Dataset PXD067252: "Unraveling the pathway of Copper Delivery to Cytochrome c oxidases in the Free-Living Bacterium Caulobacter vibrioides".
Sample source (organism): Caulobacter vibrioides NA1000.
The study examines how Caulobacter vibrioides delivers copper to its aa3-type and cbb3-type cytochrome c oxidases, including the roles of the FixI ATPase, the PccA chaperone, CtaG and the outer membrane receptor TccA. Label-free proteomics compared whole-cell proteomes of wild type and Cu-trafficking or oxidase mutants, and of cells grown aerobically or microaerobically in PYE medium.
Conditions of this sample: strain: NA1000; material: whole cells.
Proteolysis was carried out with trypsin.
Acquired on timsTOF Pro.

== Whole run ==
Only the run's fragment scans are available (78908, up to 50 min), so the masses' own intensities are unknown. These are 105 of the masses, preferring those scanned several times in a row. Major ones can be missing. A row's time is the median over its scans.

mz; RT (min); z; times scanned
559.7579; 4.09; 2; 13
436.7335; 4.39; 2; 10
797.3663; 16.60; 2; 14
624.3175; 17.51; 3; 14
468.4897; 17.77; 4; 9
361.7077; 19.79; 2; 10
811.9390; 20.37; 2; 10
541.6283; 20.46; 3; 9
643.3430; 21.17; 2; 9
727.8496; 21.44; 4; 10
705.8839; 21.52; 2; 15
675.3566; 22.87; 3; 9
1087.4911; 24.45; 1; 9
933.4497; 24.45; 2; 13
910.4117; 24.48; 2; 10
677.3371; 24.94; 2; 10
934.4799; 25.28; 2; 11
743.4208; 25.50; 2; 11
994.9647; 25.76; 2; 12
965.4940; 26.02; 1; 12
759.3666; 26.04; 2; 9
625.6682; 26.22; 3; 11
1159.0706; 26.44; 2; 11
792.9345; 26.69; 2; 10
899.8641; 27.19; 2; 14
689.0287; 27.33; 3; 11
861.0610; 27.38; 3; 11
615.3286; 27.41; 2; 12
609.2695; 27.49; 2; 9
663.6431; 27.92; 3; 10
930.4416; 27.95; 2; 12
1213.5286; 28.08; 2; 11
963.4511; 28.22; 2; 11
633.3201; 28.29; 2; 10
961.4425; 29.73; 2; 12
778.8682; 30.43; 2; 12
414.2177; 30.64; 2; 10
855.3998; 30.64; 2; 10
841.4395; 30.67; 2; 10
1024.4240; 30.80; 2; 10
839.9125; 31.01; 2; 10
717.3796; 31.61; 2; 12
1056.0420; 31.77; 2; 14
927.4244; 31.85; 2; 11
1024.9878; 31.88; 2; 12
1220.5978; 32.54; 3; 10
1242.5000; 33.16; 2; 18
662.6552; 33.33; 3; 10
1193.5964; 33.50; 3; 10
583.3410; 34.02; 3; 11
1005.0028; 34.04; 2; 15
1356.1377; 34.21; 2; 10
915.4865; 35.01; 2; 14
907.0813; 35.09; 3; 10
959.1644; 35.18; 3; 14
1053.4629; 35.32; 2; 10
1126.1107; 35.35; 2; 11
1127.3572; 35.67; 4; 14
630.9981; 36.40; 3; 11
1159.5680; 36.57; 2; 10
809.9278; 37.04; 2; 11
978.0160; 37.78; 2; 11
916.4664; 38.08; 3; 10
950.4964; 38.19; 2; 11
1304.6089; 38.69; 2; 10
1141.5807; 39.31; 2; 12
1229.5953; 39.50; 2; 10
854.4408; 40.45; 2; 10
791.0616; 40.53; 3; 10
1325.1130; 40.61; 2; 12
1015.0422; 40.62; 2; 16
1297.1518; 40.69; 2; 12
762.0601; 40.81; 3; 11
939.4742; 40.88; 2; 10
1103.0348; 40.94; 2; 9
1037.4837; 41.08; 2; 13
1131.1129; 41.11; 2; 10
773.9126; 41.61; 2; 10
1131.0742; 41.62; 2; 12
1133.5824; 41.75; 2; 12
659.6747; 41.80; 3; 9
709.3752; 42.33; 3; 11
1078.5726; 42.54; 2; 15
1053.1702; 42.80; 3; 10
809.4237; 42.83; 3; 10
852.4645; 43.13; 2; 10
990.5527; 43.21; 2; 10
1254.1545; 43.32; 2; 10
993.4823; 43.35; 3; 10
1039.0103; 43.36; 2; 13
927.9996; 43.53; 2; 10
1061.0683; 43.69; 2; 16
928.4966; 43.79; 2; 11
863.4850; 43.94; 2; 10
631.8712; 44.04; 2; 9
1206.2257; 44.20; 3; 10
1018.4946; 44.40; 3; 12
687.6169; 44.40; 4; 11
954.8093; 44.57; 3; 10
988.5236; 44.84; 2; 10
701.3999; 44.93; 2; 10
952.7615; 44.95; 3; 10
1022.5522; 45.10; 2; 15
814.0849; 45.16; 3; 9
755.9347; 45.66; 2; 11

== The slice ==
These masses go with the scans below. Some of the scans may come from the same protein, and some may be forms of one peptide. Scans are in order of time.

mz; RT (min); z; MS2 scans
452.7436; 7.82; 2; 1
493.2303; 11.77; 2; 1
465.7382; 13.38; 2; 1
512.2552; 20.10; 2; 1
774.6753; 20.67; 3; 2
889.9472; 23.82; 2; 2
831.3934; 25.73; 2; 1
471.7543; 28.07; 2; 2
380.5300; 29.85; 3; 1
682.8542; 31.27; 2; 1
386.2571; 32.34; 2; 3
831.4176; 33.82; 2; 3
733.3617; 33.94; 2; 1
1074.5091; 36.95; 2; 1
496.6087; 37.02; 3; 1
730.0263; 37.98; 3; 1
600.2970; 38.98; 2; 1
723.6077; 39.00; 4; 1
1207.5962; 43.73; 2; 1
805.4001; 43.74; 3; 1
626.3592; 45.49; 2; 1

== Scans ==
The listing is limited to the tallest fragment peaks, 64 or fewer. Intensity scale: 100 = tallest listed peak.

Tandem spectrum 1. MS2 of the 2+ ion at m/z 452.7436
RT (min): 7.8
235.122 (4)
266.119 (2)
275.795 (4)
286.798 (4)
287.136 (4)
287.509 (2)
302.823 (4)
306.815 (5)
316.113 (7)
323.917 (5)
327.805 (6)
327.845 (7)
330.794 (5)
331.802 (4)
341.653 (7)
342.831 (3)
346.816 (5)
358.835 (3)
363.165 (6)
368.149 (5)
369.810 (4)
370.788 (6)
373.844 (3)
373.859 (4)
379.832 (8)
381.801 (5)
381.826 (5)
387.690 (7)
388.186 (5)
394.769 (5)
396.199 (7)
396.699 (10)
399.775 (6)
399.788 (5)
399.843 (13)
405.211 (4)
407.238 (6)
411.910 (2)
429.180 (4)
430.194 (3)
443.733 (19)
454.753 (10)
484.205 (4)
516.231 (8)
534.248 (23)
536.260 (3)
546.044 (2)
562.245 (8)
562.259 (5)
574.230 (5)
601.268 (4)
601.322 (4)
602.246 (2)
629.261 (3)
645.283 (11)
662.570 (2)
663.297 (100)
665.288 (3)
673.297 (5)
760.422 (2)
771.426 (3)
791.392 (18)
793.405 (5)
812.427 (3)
Proposed peptide: LKEETER
Conf.: high, 99%
Protein: Cyclopropane-fatty-acyl-phospholipid synthase (CCNA_01494, A0A0H3C6R6)
Fragment annotation:
- 663.297: y5
- 443.733: parent-H2O^2
- 791.392: y6
- 645.283: y5-H2O
- 387.690: y6-NH3^2
- 396.199: y6^2
- 388.186: y3-NH3
- 405.211: y3
- 287.136: y2-NH3
- 601.322: b5

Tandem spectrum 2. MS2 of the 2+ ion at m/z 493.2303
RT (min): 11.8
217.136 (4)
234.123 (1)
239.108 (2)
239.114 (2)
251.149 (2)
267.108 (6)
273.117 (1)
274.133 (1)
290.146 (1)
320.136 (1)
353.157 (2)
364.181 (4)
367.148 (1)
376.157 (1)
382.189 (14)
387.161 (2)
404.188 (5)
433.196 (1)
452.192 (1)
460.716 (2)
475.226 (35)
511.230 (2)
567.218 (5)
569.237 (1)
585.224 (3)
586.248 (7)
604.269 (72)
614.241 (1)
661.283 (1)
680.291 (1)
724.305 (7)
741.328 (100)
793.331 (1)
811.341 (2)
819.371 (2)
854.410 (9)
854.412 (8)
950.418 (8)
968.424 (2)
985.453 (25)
Proposed peptide: MLHEANDR
Conf.: high, 99%
Protein: TetR-family transcriptional regulator (CCNA_02161, A0A0H3C9Q1)
Fragment annotation:
- 741.328: y6
- 604.269: y5
- 475.226: y4
- 985.453: parent
- 382.189: b3
- 854.412: y7
- 724.305: y6-NH3
- 267.108: internal-HE
- 404.188: y3
- 217.136: a2
- 364.181: b3-H2O
- 811.341: b7
- 239.114: internal-HE-CO
- 387.161: y3-NH3
- 511.230: b4
- 251.149: internal-LH
- 290.146: y2
- 793.331: b7-H2O
- 452.192: internal-HEAN
- 273.117: y2-NH3

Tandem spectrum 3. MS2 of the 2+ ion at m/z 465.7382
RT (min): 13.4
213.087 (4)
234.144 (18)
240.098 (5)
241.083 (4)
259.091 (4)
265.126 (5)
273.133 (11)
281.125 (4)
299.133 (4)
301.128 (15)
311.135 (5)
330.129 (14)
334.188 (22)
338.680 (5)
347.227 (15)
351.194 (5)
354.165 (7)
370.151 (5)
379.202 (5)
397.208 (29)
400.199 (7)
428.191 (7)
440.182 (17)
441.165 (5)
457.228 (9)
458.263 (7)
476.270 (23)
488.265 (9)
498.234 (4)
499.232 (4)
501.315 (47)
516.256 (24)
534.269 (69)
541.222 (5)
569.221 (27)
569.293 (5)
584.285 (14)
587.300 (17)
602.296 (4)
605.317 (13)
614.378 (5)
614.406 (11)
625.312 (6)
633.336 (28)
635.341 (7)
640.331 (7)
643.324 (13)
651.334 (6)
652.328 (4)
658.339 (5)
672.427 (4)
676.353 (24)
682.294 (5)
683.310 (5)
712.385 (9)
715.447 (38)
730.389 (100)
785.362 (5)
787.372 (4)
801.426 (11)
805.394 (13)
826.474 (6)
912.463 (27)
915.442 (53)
Proposed peptide: EAPVHYSK
Conf.: high, 99%
Protein: Cytochrome p450 (CCNA_00061, A0A0H3C2M5)
Fragment annotation:
- 730.389: y6
- 534.269: b5
- 397.208: b4
- 633.336: y5
- 516.256: b5-H2O
- 334.188: internal-PVH
- 234.144: y2
- 584.285: internal-PVHYS
- 801.426: y7
- 457.228: parent-NH3^2
- 712.385: y6-H2O
- 400.199: internal-VHY
- 379.202: b4-H2O

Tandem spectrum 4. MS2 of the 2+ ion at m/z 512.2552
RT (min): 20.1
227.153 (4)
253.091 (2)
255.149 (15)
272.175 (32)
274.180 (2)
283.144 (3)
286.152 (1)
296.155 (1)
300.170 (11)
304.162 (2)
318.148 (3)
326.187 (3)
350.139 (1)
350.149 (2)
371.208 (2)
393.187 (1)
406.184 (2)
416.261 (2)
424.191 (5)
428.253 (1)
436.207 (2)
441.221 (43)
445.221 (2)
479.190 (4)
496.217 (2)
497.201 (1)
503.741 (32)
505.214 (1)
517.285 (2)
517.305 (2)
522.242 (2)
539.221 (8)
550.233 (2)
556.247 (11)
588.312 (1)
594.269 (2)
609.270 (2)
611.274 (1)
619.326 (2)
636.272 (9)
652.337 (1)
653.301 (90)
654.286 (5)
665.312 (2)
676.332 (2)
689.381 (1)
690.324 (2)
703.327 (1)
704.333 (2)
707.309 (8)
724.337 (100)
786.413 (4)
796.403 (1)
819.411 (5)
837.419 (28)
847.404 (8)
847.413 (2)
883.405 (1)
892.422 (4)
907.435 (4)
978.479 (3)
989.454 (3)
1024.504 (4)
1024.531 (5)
Proposed peptide: WLAPDHER
Conf.: high, 99%
Protein: TetR-family transcriptional regulator (CCNA_02161, A0A0H3C9Q1)
Fragment annotation:
- 724.337: y6
- 653.301: y5
- 441.221: y3
- 272.175: a2
- 503.741: parent-NH3^2
- 837.419: y7
- 556.247: y4
- 300.170: b2
- 636.272: y5-NH3
- 707.309: y6-NH3
- 539.221: y4-NH3
- 424.191: y3-NH3
- 819.411: y7-H2O
- 479.190: internal-PDHE
- 318.148: y5-H2O^2
- 304.162: y2
- 371.208: b3
- 253.091: internal-DH
- 286.152: y2-H2O

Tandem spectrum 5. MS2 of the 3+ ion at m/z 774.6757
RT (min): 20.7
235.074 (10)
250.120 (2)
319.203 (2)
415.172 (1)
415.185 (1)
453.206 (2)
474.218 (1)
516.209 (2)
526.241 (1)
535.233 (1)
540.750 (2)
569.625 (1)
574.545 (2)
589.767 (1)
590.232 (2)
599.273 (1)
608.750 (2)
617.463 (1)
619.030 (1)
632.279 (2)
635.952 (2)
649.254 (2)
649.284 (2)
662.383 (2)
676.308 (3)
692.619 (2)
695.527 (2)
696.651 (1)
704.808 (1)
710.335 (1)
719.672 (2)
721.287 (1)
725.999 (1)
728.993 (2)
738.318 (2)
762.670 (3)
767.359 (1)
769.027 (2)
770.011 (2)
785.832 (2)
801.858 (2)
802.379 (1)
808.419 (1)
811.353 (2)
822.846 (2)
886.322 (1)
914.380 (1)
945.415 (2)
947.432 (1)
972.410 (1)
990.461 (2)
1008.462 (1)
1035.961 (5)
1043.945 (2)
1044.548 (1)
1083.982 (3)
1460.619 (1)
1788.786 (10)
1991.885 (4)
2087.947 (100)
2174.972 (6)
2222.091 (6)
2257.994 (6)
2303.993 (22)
Proposed peptide: M(ox)SPTTDAAASHEVDASESEAATK
Conf.: fairly high, 90%
Protein: TetR-family transcriptional regulator (CCNA_02161, A0A0H3C9Q1)
Fragment annotation:
- 2087.947: y21
- 235.074: b2
- 1788.786: y18
- 2174.972: y22
- 1035.961: y21-NH3^2
- 945.415: y19^2
- 516.209: b5-H2O
- 801.858: y16^2
- 649.254: b6
- 319.203: y3
- 453.206: internal-SHEV
- 1008.462: y10
- 696.651: y21^3
- 415.172: b4-H2O
- 415.185: internal-PTTD

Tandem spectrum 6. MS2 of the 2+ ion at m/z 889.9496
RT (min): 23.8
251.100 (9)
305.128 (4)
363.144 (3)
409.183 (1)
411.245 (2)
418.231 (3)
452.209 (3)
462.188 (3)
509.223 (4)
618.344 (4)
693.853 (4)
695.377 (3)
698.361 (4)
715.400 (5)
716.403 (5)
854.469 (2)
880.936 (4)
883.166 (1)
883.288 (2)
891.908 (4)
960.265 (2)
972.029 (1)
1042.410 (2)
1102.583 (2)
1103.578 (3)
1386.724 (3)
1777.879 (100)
Proposed peptide: no reliable match

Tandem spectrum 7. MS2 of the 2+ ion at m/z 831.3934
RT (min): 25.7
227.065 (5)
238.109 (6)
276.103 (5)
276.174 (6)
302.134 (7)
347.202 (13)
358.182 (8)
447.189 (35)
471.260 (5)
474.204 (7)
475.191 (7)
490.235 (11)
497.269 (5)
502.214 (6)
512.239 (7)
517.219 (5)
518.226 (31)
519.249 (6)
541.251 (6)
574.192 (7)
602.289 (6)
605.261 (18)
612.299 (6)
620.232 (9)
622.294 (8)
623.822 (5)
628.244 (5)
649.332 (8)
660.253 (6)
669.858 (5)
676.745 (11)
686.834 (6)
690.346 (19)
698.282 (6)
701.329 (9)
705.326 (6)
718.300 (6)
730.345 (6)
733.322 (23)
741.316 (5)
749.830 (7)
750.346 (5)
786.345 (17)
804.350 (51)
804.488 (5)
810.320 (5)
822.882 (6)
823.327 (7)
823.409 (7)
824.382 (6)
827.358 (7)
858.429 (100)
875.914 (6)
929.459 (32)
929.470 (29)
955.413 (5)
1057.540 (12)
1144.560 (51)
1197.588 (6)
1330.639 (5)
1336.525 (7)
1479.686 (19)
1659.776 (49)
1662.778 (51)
Proposed peptide: ALM(ox)DASQAPADDIATR
Conf.: high, 99%
Protein: Protein FlaF (flaF, P21295)
Fragment annotation:
- 858.429: y8
- 1144.560: y11
- 804.350: b8
- 447.189: b4
- 518.226: b5
- 929.470: y9
- 733.322: b7
- 690.346: y6
- 605.261: b6
- 786.345: b8-H2O
- 347.202: y3
- 1057.540: y10
- 490.235: a5
- 512.239: internal-PADDI
- 822.882: parent-NH3^2
- 705.326: a7
- 1197.588: y12-H2O
- 955.413: b10-NH3
- 1330.639: y13

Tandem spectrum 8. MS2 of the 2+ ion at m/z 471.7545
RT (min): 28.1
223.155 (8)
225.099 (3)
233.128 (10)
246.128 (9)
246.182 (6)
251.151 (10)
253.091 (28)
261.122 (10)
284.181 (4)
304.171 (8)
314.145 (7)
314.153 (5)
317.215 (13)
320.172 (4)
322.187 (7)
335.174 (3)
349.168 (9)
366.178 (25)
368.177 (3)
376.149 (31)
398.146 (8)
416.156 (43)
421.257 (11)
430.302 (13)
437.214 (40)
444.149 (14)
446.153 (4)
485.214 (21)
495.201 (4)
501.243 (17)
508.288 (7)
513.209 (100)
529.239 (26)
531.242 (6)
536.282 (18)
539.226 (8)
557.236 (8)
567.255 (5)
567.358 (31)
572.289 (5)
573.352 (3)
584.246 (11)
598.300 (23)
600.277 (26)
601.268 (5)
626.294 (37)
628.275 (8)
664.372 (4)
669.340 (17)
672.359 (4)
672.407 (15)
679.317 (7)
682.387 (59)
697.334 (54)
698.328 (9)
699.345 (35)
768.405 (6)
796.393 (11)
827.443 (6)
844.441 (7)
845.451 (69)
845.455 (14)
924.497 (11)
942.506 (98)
Proposed peptide: unknown

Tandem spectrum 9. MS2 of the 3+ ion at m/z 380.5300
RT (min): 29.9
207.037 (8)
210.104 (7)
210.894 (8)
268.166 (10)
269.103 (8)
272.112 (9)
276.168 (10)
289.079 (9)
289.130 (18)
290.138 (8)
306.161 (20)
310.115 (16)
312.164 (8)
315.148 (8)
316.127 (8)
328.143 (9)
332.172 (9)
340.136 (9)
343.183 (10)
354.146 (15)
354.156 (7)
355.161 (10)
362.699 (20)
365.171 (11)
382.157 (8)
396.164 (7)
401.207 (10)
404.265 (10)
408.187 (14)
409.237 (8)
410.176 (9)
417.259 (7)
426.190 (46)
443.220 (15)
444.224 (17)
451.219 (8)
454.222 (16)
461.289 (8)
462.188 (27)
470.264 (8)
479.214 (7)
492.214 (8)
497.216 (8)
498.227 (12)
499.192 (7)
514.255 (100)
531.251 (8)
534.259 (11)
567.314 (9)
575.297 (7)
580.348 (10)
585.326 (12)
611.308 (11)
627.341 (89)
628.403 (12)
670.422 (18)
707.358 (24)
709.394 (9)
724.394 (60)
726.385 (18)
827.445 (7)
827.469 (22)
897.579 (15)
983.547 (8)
Proposed peptide: WQTPLAHMR
Conf.: high, 99%
Protein: Cytochrome p450 (CCNA_00061, A0A0H3C2M5)
Fragment annotation:
- 514.255: y4
- 627.341: y5
- 724.394: y6
- 426.190: y3-NH3
- 707.358: y6-NH3
- 362.699: y6^2
- 306.161: y2
- 289.130: y2-NH3
- 443.220: y3
- 315.148: b2

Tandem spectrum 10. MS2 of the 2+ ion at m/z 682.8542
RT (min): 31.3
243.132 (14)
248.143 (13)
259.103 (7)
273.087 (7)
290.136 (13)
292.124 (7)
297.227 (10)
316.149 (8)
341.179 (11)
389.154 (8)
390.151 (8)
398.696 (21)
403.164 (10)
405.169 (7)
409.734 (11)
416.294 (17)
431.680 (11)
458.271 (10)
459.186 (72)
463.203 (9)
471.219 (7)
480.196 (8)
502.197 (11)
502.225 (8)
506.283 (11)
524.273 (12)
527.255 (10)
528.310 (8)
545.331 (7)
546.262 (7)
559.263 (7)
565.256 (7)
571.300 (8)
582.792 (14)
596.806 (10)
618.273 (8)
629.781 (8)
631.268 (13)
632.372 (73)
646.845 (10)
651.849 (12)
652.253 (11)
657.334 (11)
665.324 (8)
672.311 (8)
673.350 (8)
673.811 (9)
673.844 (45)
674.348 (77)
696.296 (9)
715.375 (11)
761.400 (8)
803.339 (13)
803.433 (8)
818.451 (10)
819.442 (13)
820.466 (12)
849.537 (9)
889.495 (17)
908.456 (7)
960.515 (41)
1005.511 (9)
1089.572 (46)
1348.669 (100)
Proposed peptide: QFEAAWSEIRK
Conf.: high, 99%
Protein: Cyclopropane-fatty-acyl-phospholipid synthase (CCNA_01494, A0A0H3C6R6)
Fragment annotation:
- 674.348: parent-NH3^2
- 632.372: y5
- 459.186: b4-NH3
- 1089.572: y9
- 673.844: parent-H2O^2
- 960.515: y8
- 416.294: y3
- 889.495: y7
- 243.132: internal-EI
- 248.143: a2
- 803.339: b7-NH3
- 409.734: y6^2
- 403.164: internal-WSE
- 818.451: y6
- 528.310: y4-NH3
- 405.169: b3
- 545.331: y4
- 259.103: b2-NH3

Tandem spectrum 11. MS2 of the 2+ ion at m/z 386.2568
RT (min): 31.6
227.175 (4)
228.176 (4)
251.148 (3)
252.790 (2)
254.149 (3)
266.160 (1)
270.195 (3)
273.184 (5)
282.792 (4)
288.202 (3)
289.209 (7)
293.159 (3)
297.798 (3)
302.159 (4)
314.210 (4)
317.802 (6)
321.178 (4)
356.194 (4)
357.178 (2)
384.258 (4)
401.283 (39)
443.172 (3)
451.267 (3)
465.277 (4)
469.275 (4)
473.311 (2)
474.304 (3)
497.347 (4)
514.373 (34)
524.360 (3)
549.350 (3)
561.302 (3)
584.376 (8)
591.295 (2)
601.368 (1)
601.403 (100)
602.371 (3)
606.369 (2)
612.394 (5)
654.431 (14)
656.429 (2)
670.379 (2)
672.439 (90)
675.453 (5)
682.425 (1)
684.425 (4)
Proposed peptide: VASLILR
Conf.: high, 99%
Protein: Proline iminopeptidase (CCNA_01567, A0A0H3C8E6)
Fragment annotation:
- 601.403: y5
- 672.439: y6
- 401.283: y3
- 514.373: y4
- 654.431: y6-H2O
- 584.376: y5-NH3
- 314.210: internal-SLI
- 384.258: y3-NH3
- 497.347: y4-NH3
- 227.175: internal-LI
- 288.202: y2

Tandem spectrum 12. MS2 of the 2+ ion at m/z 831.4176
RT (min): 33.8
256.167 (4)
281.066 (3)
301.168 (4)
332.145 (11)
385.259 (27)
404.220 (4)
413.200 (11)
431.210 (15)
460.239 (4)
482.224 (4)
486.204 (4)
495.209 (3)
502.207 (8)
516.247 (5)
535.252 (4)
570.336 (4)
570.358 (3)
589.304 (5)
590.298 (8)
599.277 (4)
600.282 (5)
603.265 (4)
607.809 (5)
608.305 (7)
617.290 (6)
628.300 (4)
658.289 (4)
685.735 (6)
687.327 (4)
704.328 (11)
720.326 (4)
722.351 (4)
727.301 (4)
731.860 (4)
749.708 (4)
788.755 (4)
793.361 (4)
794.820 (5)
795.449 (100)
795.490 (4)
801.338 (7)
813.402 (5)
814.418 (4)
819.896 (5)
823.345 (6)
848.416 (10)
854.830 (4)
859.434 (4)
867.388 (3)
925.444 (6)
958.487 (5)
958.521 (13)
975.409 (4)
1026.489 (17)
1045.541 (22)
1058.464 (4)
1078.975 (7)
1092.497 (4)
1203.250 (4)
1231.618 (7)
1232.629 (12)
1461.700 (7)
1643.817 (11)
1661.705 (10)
Proposed peptide: VTTEWSYPQGQPLR
Conf.: high, 99%
Protein: Proline iminopeptidase (CCNA_01567, A0A0H3C8E6)
Fragment annotation:
- 795.449: y7
- 385.259: y3
- 1045.541: y9
- 431.210: b4
- 958.521: y8
- 332.145: internal-TTE
- 704.328: b6
- 413.200: b4-H2O
- 1231.618: y10
- 608.305: y10-NH3^2 isotope
- 1461.700: y12
- 617.290: b5
- 607.809: y10-NH3^2
- 570.336: y5
- 722.351: y12-H2O^2
- 599.277: b5-H2O
- 1092.497: b9
- 867.388: b7

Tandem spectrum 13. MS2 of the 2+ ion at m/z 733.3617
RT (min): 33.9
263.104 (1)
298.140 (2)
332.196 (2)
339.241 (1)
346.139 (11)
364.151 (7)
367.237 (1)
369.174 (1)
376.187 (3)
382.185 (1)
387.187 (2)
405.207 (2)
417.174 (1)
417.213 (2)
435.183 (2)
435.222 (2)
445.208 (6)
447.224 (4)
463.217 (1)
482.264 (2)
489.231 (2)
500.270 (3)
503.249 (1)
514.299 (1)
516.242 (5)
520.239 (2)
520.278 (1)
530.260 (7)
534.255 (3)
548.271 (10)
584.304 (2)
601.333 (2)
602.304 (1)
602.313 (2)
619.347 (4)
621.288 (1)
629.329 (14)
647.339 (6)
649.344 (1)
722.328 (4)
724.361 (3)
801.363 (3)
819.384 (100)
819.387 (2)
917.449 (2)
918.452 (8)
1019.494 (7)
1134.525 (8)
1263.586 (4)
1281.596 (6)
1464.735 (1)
Proposed peptide: AIFDTVPTTDTER
Conf.: high, 99%
Protein: Proline iminopeptidase (CCNA_01567, A0A0H3C8E6)
Fragment annotation:
- 819.384: y7
- 629.329: b6-H2O
- 346.139: internal-FDT-H2O
- 548.271: b5
- 918.452: y8
- 1134.525: y10
- 530.260: b5-H2O
- 364.151: internal-FDT
- 1019.494: y9
- 1281.596: y11
- 647.339: b6
- 619.347: a6
- 722.328: y6
- 447.224: b4
- 1263.586: y11-H2O
- 376.187: internal-IFD
- 724.361: parent-H2O^2
- 332.196: b3
- 405.207: y3
- 520.239: y4
- 520.278: a5
- 263.104: internal-FD
- 621.288: y5
- 463.217: internal-FDTV

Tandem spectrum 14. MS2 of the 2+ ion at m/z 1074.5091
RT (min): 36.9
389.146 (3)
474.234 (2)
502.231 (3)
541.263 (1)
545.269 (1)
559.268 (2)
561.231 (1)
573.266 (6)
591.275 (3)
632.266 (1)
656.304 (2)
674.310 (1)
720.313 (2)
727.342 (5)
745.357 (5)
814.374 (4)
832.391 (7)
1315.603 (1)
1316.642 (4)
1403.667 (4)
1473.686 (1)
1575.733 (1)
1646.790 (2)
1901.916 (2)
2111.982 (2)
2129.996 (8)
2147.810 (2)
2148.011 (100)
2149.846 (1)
Proposed peptide: WSDIATASPESGLIESEEAR
Conf.: fairly high, 90%
Protein: Cytochrome p450 (CCNA_00061, A0A0H3C2M5)
Fragment annotation:
- 2148.011: parent
- 832.391: b8
- 573.266: b5
- 727.342: b7-H2O
- 745.357: b7
- 1316.642: y12
- 1403.667: y13
- 814.374: b8-H2O
- 389.146: b3
- 591.275: y5
- 502.231: b4
- 656.304: b6-H2O
- 474.234: a4
- 1646.790: y16
- 720.313: y6
- 545.269: a5
- 1575.733: y15
- 674.310: b6
- 1315.603: b13

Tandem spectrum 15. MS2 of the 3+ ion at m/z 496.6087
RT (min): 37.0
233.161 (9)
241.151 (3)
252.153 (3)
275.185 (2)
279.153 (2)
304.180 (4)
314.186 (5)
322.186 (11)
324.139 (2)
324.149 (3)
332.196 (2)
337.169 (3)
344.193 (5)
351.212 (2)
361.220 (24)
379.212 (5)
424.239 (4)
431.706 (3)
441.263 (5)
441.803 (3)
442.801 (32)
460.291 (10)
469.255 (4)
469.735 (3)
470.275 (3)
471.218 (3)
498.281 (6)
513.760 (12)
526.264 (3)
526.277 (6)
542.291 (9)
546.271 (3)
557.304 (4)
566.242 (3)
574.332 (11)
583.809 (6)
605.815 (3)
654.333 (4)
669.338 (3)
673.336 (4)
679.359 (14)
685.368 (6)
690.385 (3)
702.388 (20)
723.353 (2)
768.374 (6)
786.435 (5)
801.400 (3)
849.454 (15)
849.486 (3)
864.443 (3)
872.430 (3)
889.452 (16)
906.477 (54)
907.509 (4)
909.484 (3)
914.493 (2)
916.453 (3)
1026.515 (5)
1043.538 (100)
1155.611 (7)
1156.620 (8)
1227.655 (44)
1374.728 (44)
Proposed peptide: LFALHGFQNVSVR
Conf.: high, 99%
Protein: TetR-family transcriptional regulator (CCNA_02161, A0A0H3C9Q1)
Fragment annotation:
- 1043.538: y9
- 906.477: y8
- 1374.728: y12
- 1227.655: y11
- 361.220: y3
- 702.388: y6
- 889.452: y8-NH3
- 849.454: y7
- 679.359: y12-NH3^2
- 513.760: y9-NH3^2
- 574.332: y5
- 322.186: internal-ALH
- 460.291: y4
- 233.161: a2
- 1156.620: y10
- 685.368: y6-NH3
- 786.435: b7
- 379.212: internal-ALHG
- 344.193: y3-NH3
- 314.186: b3-H2O
- 1026.515: y9-NH3
- 469.255: internal-FALH
- 557.304: y5-NH3
- 605.815: y11-NH3^2
- 279.153: y5-NH3^2
- 914.493: b8
- 332.196: b3

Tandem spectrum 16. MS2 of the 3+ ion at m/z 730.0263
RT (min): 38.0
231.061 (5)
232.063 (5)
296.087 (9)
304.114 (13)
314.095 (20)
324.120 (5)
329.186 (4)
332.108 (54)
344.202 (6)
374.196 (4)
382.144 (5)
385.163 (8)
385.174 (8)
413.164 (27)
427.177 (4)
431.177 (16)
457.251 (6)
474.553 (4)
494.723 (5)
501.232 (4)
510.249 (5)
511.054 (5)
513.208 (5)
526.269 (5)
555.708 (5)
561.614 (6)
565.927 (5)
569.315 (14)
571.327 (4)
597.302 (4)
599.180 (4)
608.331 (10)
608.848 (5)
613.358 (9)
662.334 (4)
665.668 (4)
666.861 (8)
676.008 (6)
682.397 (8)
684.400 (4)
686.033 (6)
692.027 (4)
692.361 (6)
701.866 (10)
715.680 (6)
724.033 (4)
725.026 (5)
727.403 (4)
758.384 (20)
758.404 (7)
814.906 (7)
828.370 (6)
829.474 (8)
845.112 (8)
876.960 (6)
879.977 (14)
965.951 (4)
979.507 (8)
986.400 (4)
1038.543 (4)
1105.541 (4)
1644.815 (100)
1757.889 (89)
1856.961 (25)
Proposed peptide: DDTVIENADQFIVDRPNAR
Conf.: fairly high, 90%
Protein: Cytochrome p450 (CCNA_00061, A0A0H3C2M5)
Fragment annotation:
- 1644.815: y14
- 1757.889: y15
- 332.108: b3
- 413.164: b4-H2O
- 1856.961: y16
- 314.095: b3-H2O
- 758.384: y13^2
- 431.177: b4
- 304.114: a3
- 608.331: y10^2
- 613.358: y5
- 979.507: y17^2
- 457.251: y4
- 692.361: y12-H2O^2
- 231.061: b2

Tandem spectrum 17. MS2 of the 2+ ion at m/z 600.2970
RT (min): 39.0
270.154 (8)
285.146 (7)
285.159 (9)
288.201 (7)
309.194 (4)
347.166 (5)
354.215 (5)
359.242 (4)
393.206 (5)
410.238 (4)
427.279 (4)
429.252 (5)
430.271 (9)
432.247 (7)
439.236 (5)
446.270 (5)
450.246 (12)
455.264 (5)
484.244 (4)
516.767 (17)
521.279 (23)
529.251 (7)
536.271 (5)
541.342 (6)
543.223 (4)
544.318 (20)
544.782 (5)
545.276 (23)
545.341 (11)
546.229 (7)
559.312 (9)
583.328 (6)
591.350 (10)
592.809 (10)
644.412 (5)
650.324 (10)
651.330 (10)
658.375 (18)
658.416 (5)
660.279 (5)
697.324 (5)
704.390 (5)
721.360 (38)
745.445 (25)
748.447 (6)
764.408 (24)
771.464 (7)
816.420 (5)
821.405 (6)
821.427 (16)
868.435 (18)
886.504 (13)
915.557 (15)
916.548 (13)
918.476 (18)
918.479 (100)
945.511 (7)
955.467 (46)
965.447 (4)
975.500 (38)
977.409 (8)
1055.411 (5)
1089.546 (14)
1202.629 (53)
Proposed peptide: MLSFAEAGFRA
Conf.: high, 99%
Protein: TetR-family transcriptional regulator (CCNA_02161, A0A0H3C9Q1)
Fragment annotation:
- 955.467: y9
- 721.360: y7
- 521.279: y5
- 868.435: y8
- 450.246: y4
- 650.324: y6
Apparently also in the isolation window: NGLGISILSTPK (2+, m/z 600.35): y4 432.247, b5 455.264, y6 658.416, y7 745.445

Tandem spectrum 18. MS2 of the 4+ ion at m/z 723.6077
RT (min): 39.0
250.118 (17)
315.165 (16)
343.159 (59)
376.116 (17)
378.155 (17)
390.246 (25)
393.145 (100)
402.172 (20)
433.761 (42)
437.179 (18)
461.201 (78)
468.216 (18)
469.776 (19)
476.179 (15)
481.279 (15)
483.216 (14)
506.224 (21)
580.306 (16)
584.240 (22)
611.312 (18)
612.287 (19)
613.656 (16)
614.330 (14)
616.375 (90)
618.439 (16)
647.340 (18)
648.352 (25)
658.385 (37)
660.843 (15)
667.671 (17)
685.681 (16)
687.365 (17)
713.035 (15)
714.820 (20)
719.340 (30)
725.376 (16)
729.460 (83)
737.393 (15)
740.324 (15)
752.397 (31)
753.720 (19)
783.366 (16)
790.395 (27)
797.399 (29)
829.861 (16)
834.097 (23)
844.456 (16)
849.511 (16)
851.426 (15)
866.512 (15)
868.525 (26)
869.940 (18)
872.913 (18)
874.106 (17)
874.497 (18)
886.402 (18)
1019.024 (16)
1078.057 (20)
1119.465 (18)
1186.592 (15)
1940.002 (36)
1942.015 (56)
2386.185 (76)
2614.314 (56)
Proposed peptide: YNDIMTVDTTHQVFSSDAHLGGITIR
Conf.: fairly high, 90%
Protein: Cytochrome p450 (CCNA_00061, A0A0H3C2M5)
Fragment annotation:
- 393.145: b3
- 616.375: y6
- 729.460: y7
- 2386.185: y22
- 343.159: internal-NDI
- 2614.314: y24
- 433.761: y8^2
- 1940.002: y18
- 752.397: y21^3
- 719.340: parent-NH3^4
- 506.224: b4
- 647.340: y18^3
- 687.365: y13^2
- 376.116: b3-NH3
- 250.118: a2
- 1019.024: y19-H2O^2
- 613.656: y17^3
- 685.681: y19^3
- 866.512: y8

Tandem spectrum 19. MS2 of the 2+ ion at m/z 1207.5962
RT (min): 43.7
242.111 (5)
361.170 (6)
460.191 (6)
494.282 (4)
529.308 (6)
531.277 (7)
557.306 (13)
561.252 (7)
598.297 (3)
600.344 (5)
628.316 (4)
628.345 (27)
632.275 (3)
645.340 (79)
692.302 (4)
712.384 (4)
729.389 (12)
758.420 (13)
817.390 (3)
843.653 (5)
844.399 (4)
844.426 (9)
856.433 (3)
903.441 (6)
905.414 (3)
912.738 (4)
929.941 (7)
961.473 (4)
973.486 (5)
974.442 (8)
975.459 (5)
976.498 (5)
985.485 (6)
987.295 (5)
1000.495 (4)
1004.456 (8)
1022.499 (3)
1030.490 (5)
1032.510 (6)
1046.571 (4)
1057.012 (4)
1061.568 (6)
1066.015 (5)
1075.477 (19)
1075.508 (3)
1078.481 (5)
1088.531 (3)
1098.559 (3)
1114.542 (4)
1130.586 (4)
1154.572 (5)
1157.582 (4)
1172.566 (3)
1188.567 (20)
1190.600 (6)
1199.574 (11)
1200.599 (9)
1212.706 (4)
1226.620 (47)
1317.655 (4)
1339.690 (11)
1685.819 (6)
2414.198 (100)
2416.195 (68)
Proposed peptide: VWSALATDC(cam)ALPENQLPMELR
Conf.: fairly high, 90%
Protein: Protein FlaF (flaF, P21295)
Fragment annotation:
- 645.340: y5
- 1226.620: y10
- 628.345: b6
- 1188.567: b11
- 1075.477: b10
- 557.306: b5
- 758.420: y6
- 729.389: b7
- 1339.690: y11
- 844.426: b8
- 1004.456: b9
- 1685.819: y14
- 529.308: a5
- 628.316: y5-NH3

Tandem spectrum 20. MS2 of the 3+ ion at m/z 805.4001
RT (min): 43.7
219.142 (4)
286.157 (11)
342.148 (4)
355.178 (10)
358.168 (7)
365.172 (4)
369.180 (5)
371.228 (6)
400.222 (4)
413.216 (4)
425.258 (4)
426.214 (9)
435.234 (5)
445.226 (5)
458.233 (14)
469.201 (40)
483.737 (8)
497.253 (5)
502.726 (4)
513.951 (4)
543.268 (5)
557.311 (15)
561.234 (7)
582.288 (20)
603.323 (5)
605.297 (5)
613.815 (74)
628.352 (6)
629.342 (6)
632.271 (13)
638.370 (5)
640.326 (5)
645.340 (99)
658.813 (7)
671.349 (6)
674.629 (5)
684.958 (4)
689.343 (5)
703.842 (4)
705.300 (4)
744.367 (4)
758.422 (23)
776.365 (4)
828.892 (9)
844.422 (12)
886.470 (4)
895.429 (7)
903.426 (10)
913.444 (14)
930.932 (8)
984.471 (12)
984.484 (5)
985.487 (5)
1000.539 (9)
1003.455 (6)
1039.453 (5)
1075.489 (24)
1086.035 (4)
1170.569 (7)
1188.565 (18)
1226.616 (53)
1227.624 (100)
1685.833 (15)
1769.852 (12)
Same neutral mass as scan 19, at another charge and at about the same time. Shared peaks include scan 19's b5, b6, b8, b10, b11, y5, y6 and y10.
Proposed peptide: VWSALATDC(cam)ALPENQLPMELR
Conf.: high, 99%
Protein: Protein FlaF (flaF, P21295)
Fragment annotation:
- 645.340: y5
- 613.815: y10^2
- 1226.616: y10
- 469.201: internal-PENQ
- 1075.489: b10
- 758.422: y6
- 582.288: internal-PENQL
- 1188.565: b11
- 557.311: b5
- 844.422: b8
- 1769.852: b16
- 286.157: b2
- 355.178: b3-H2O
- 1000.539: y8
- 426.214: b4-H2O
- 1170.569: b11-H2O
- 628.352: b6
- 435.234: y7-NH3^2
- 605.297: y10-NH3^2
- 886.470: y7
- 400.222: y3-NH3

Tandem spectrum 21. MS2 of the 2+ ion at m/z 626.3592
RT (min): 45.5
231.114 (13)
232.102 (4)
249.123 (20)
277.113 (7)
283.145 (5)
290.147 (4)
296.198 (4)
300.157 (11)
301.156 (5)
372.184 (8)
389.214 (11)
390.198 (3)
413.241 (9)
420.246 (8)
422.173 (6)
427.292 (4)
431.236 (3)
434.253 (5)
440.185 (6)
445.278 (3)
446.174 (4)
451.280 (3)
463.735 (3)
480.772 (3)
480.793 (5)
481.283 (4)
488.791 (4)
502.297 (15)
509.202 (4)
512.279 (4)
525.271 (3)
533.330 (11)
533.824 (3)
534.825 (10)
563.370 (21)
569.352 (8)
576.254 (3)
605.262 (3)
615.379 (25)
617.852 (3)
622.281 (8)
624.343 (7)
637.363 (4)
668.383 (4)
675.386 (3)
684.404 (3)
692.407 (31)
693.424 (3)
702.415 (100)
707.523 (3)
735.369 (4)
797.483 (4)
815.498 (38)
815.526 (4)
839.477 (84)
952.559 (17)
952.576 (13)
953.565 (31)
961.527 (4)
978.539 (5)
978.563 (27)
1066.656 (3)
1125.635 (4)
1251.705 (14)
Proposed peptide: DALLFEIFKR
Conf.: high, 99%
Protein: TetR-family transcriptional regulator (CCNA_02161, A0A0H3C9Q1)
Fragment annotation:
- 839.477: y6
- 692.407: y5
- 563.370: y4
- 952.559: y7
- 300.157: b3
- 533.330: y8^2
- 413.241: b4
- 420.246: y6^2
- 617.852: parent-NH3^2
- 675.386: y5-NH3

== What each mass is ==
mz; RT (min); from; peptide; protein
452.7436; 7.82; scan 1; LKEETER; Cyclopropane-fatty-acyl-phospholipid synthase (A0A0H3C6R6)
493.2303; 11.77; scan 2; MLHEANDR; TetR-family transcriptional regulator (A0A0H3C9Q1)
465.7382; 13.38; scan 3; EAPVHYSK; Cytochrome p450 (A0A0H3C2M5)
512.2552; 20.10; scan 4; WLAPDHER; TetR-family transcriptional regulator (A0A0H3C9Q1)
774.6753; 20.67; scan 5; M(ox)SPTTDAAASHEVDASESEAATK; TetR-family transcriptional regulator (A0A0H3C9Q1)
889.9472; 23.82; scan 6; unknown; -
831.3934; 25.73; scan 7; ALM(ox)DASQAPADDIATR; flaF
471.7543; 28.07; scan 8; unknown; -
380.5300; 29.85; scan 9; WQTPLAHMR; Cytochrome p450 (A0A0H3C2M5)
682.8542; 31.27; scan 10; QFEAAWSEIRK; Cyclopropane-fatty-acyl-phospholipid synthase (A0A0H3C6R6)
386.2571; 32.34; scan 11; VASLILR; Proline iminopeptidase (A0A0H3C8E6)
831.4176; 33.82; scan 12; VTTEWSYPQGQPLR; Proline iminopeptidase (A0A0H3C8E6)
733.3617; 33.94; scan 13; AIFDTVPTTDTER; Proline iminopeptidase (A0A0H3C8E6)
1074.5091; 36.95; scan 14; WSDIATASPESGLIESEEAR; Cytochrome p450 (A0A0H3C2M5)
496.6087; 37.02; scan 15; LFALHGFQNVSVR; TetR-family transcriptional regulator (A0A0H3C9Q1)
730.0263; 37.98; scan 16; DDTVIENADQFIVDRPNAR; Cytochrome p450 (A0A0H3C2M5)
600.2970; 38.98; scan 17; MLSFAEAGFRA; TetR-family transcriptional regulator (A0A0H3C9Q1)
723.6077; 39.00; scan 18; YNDIMTVDTTHQVFSSDAHLGGITIR; Cytochrome p450 (A0A0H3C2M5)
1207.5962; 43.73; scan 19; VWSALATDC(cam)ALPENQLPMELR; flaF
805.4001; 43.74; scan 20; VWSALATDC(cam)ALPENQLPMELR; flaF
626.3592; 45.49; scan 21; DALLFEIFKR; TetR-family transcriptional regulator (A0A0H3C9Q1)

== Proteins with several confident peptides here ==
- Scans 1 and 10: 2 peptides of Cyclopropane-fatty-acyl-phospholipid synthase (CCNA_01494, A0A0H3C6R6). These scans cover residues 335-341 and 366-376 of its 413 residues.
- Scans 2, 4, 5, 15, 17 and 21: 6 peptides of TetR-family transcriptional regulator (CCNA_02161, A0A0H3C9Q1). These scans cover residues 1-23, 33-45, 66-75, 87-94, 115-122 and 212-222 of its 222 residues.
- Scans 3, 9, 14, 16 and 18: 5 peptides of Cytochrome p450 (CCNA_00061, A0A0H3C2M5). These scans cover residues 47-54, 68-93, 184-203, 302-310 and 340-358 of its 422 residues.
- Scans 7, 19 and 20: 2 peptides of Protein FlaF (flaF, P21295). These scans cover residues 12-27 and 37-57 of its 102 residues.
- Scans 11, 12 and 13: 3 peptides of Proline iminopeptidase (CCNA_01567, A0A0H3C8E6). These scans cover residues 12-25, 150-156 and 218-230 of its 361 residues.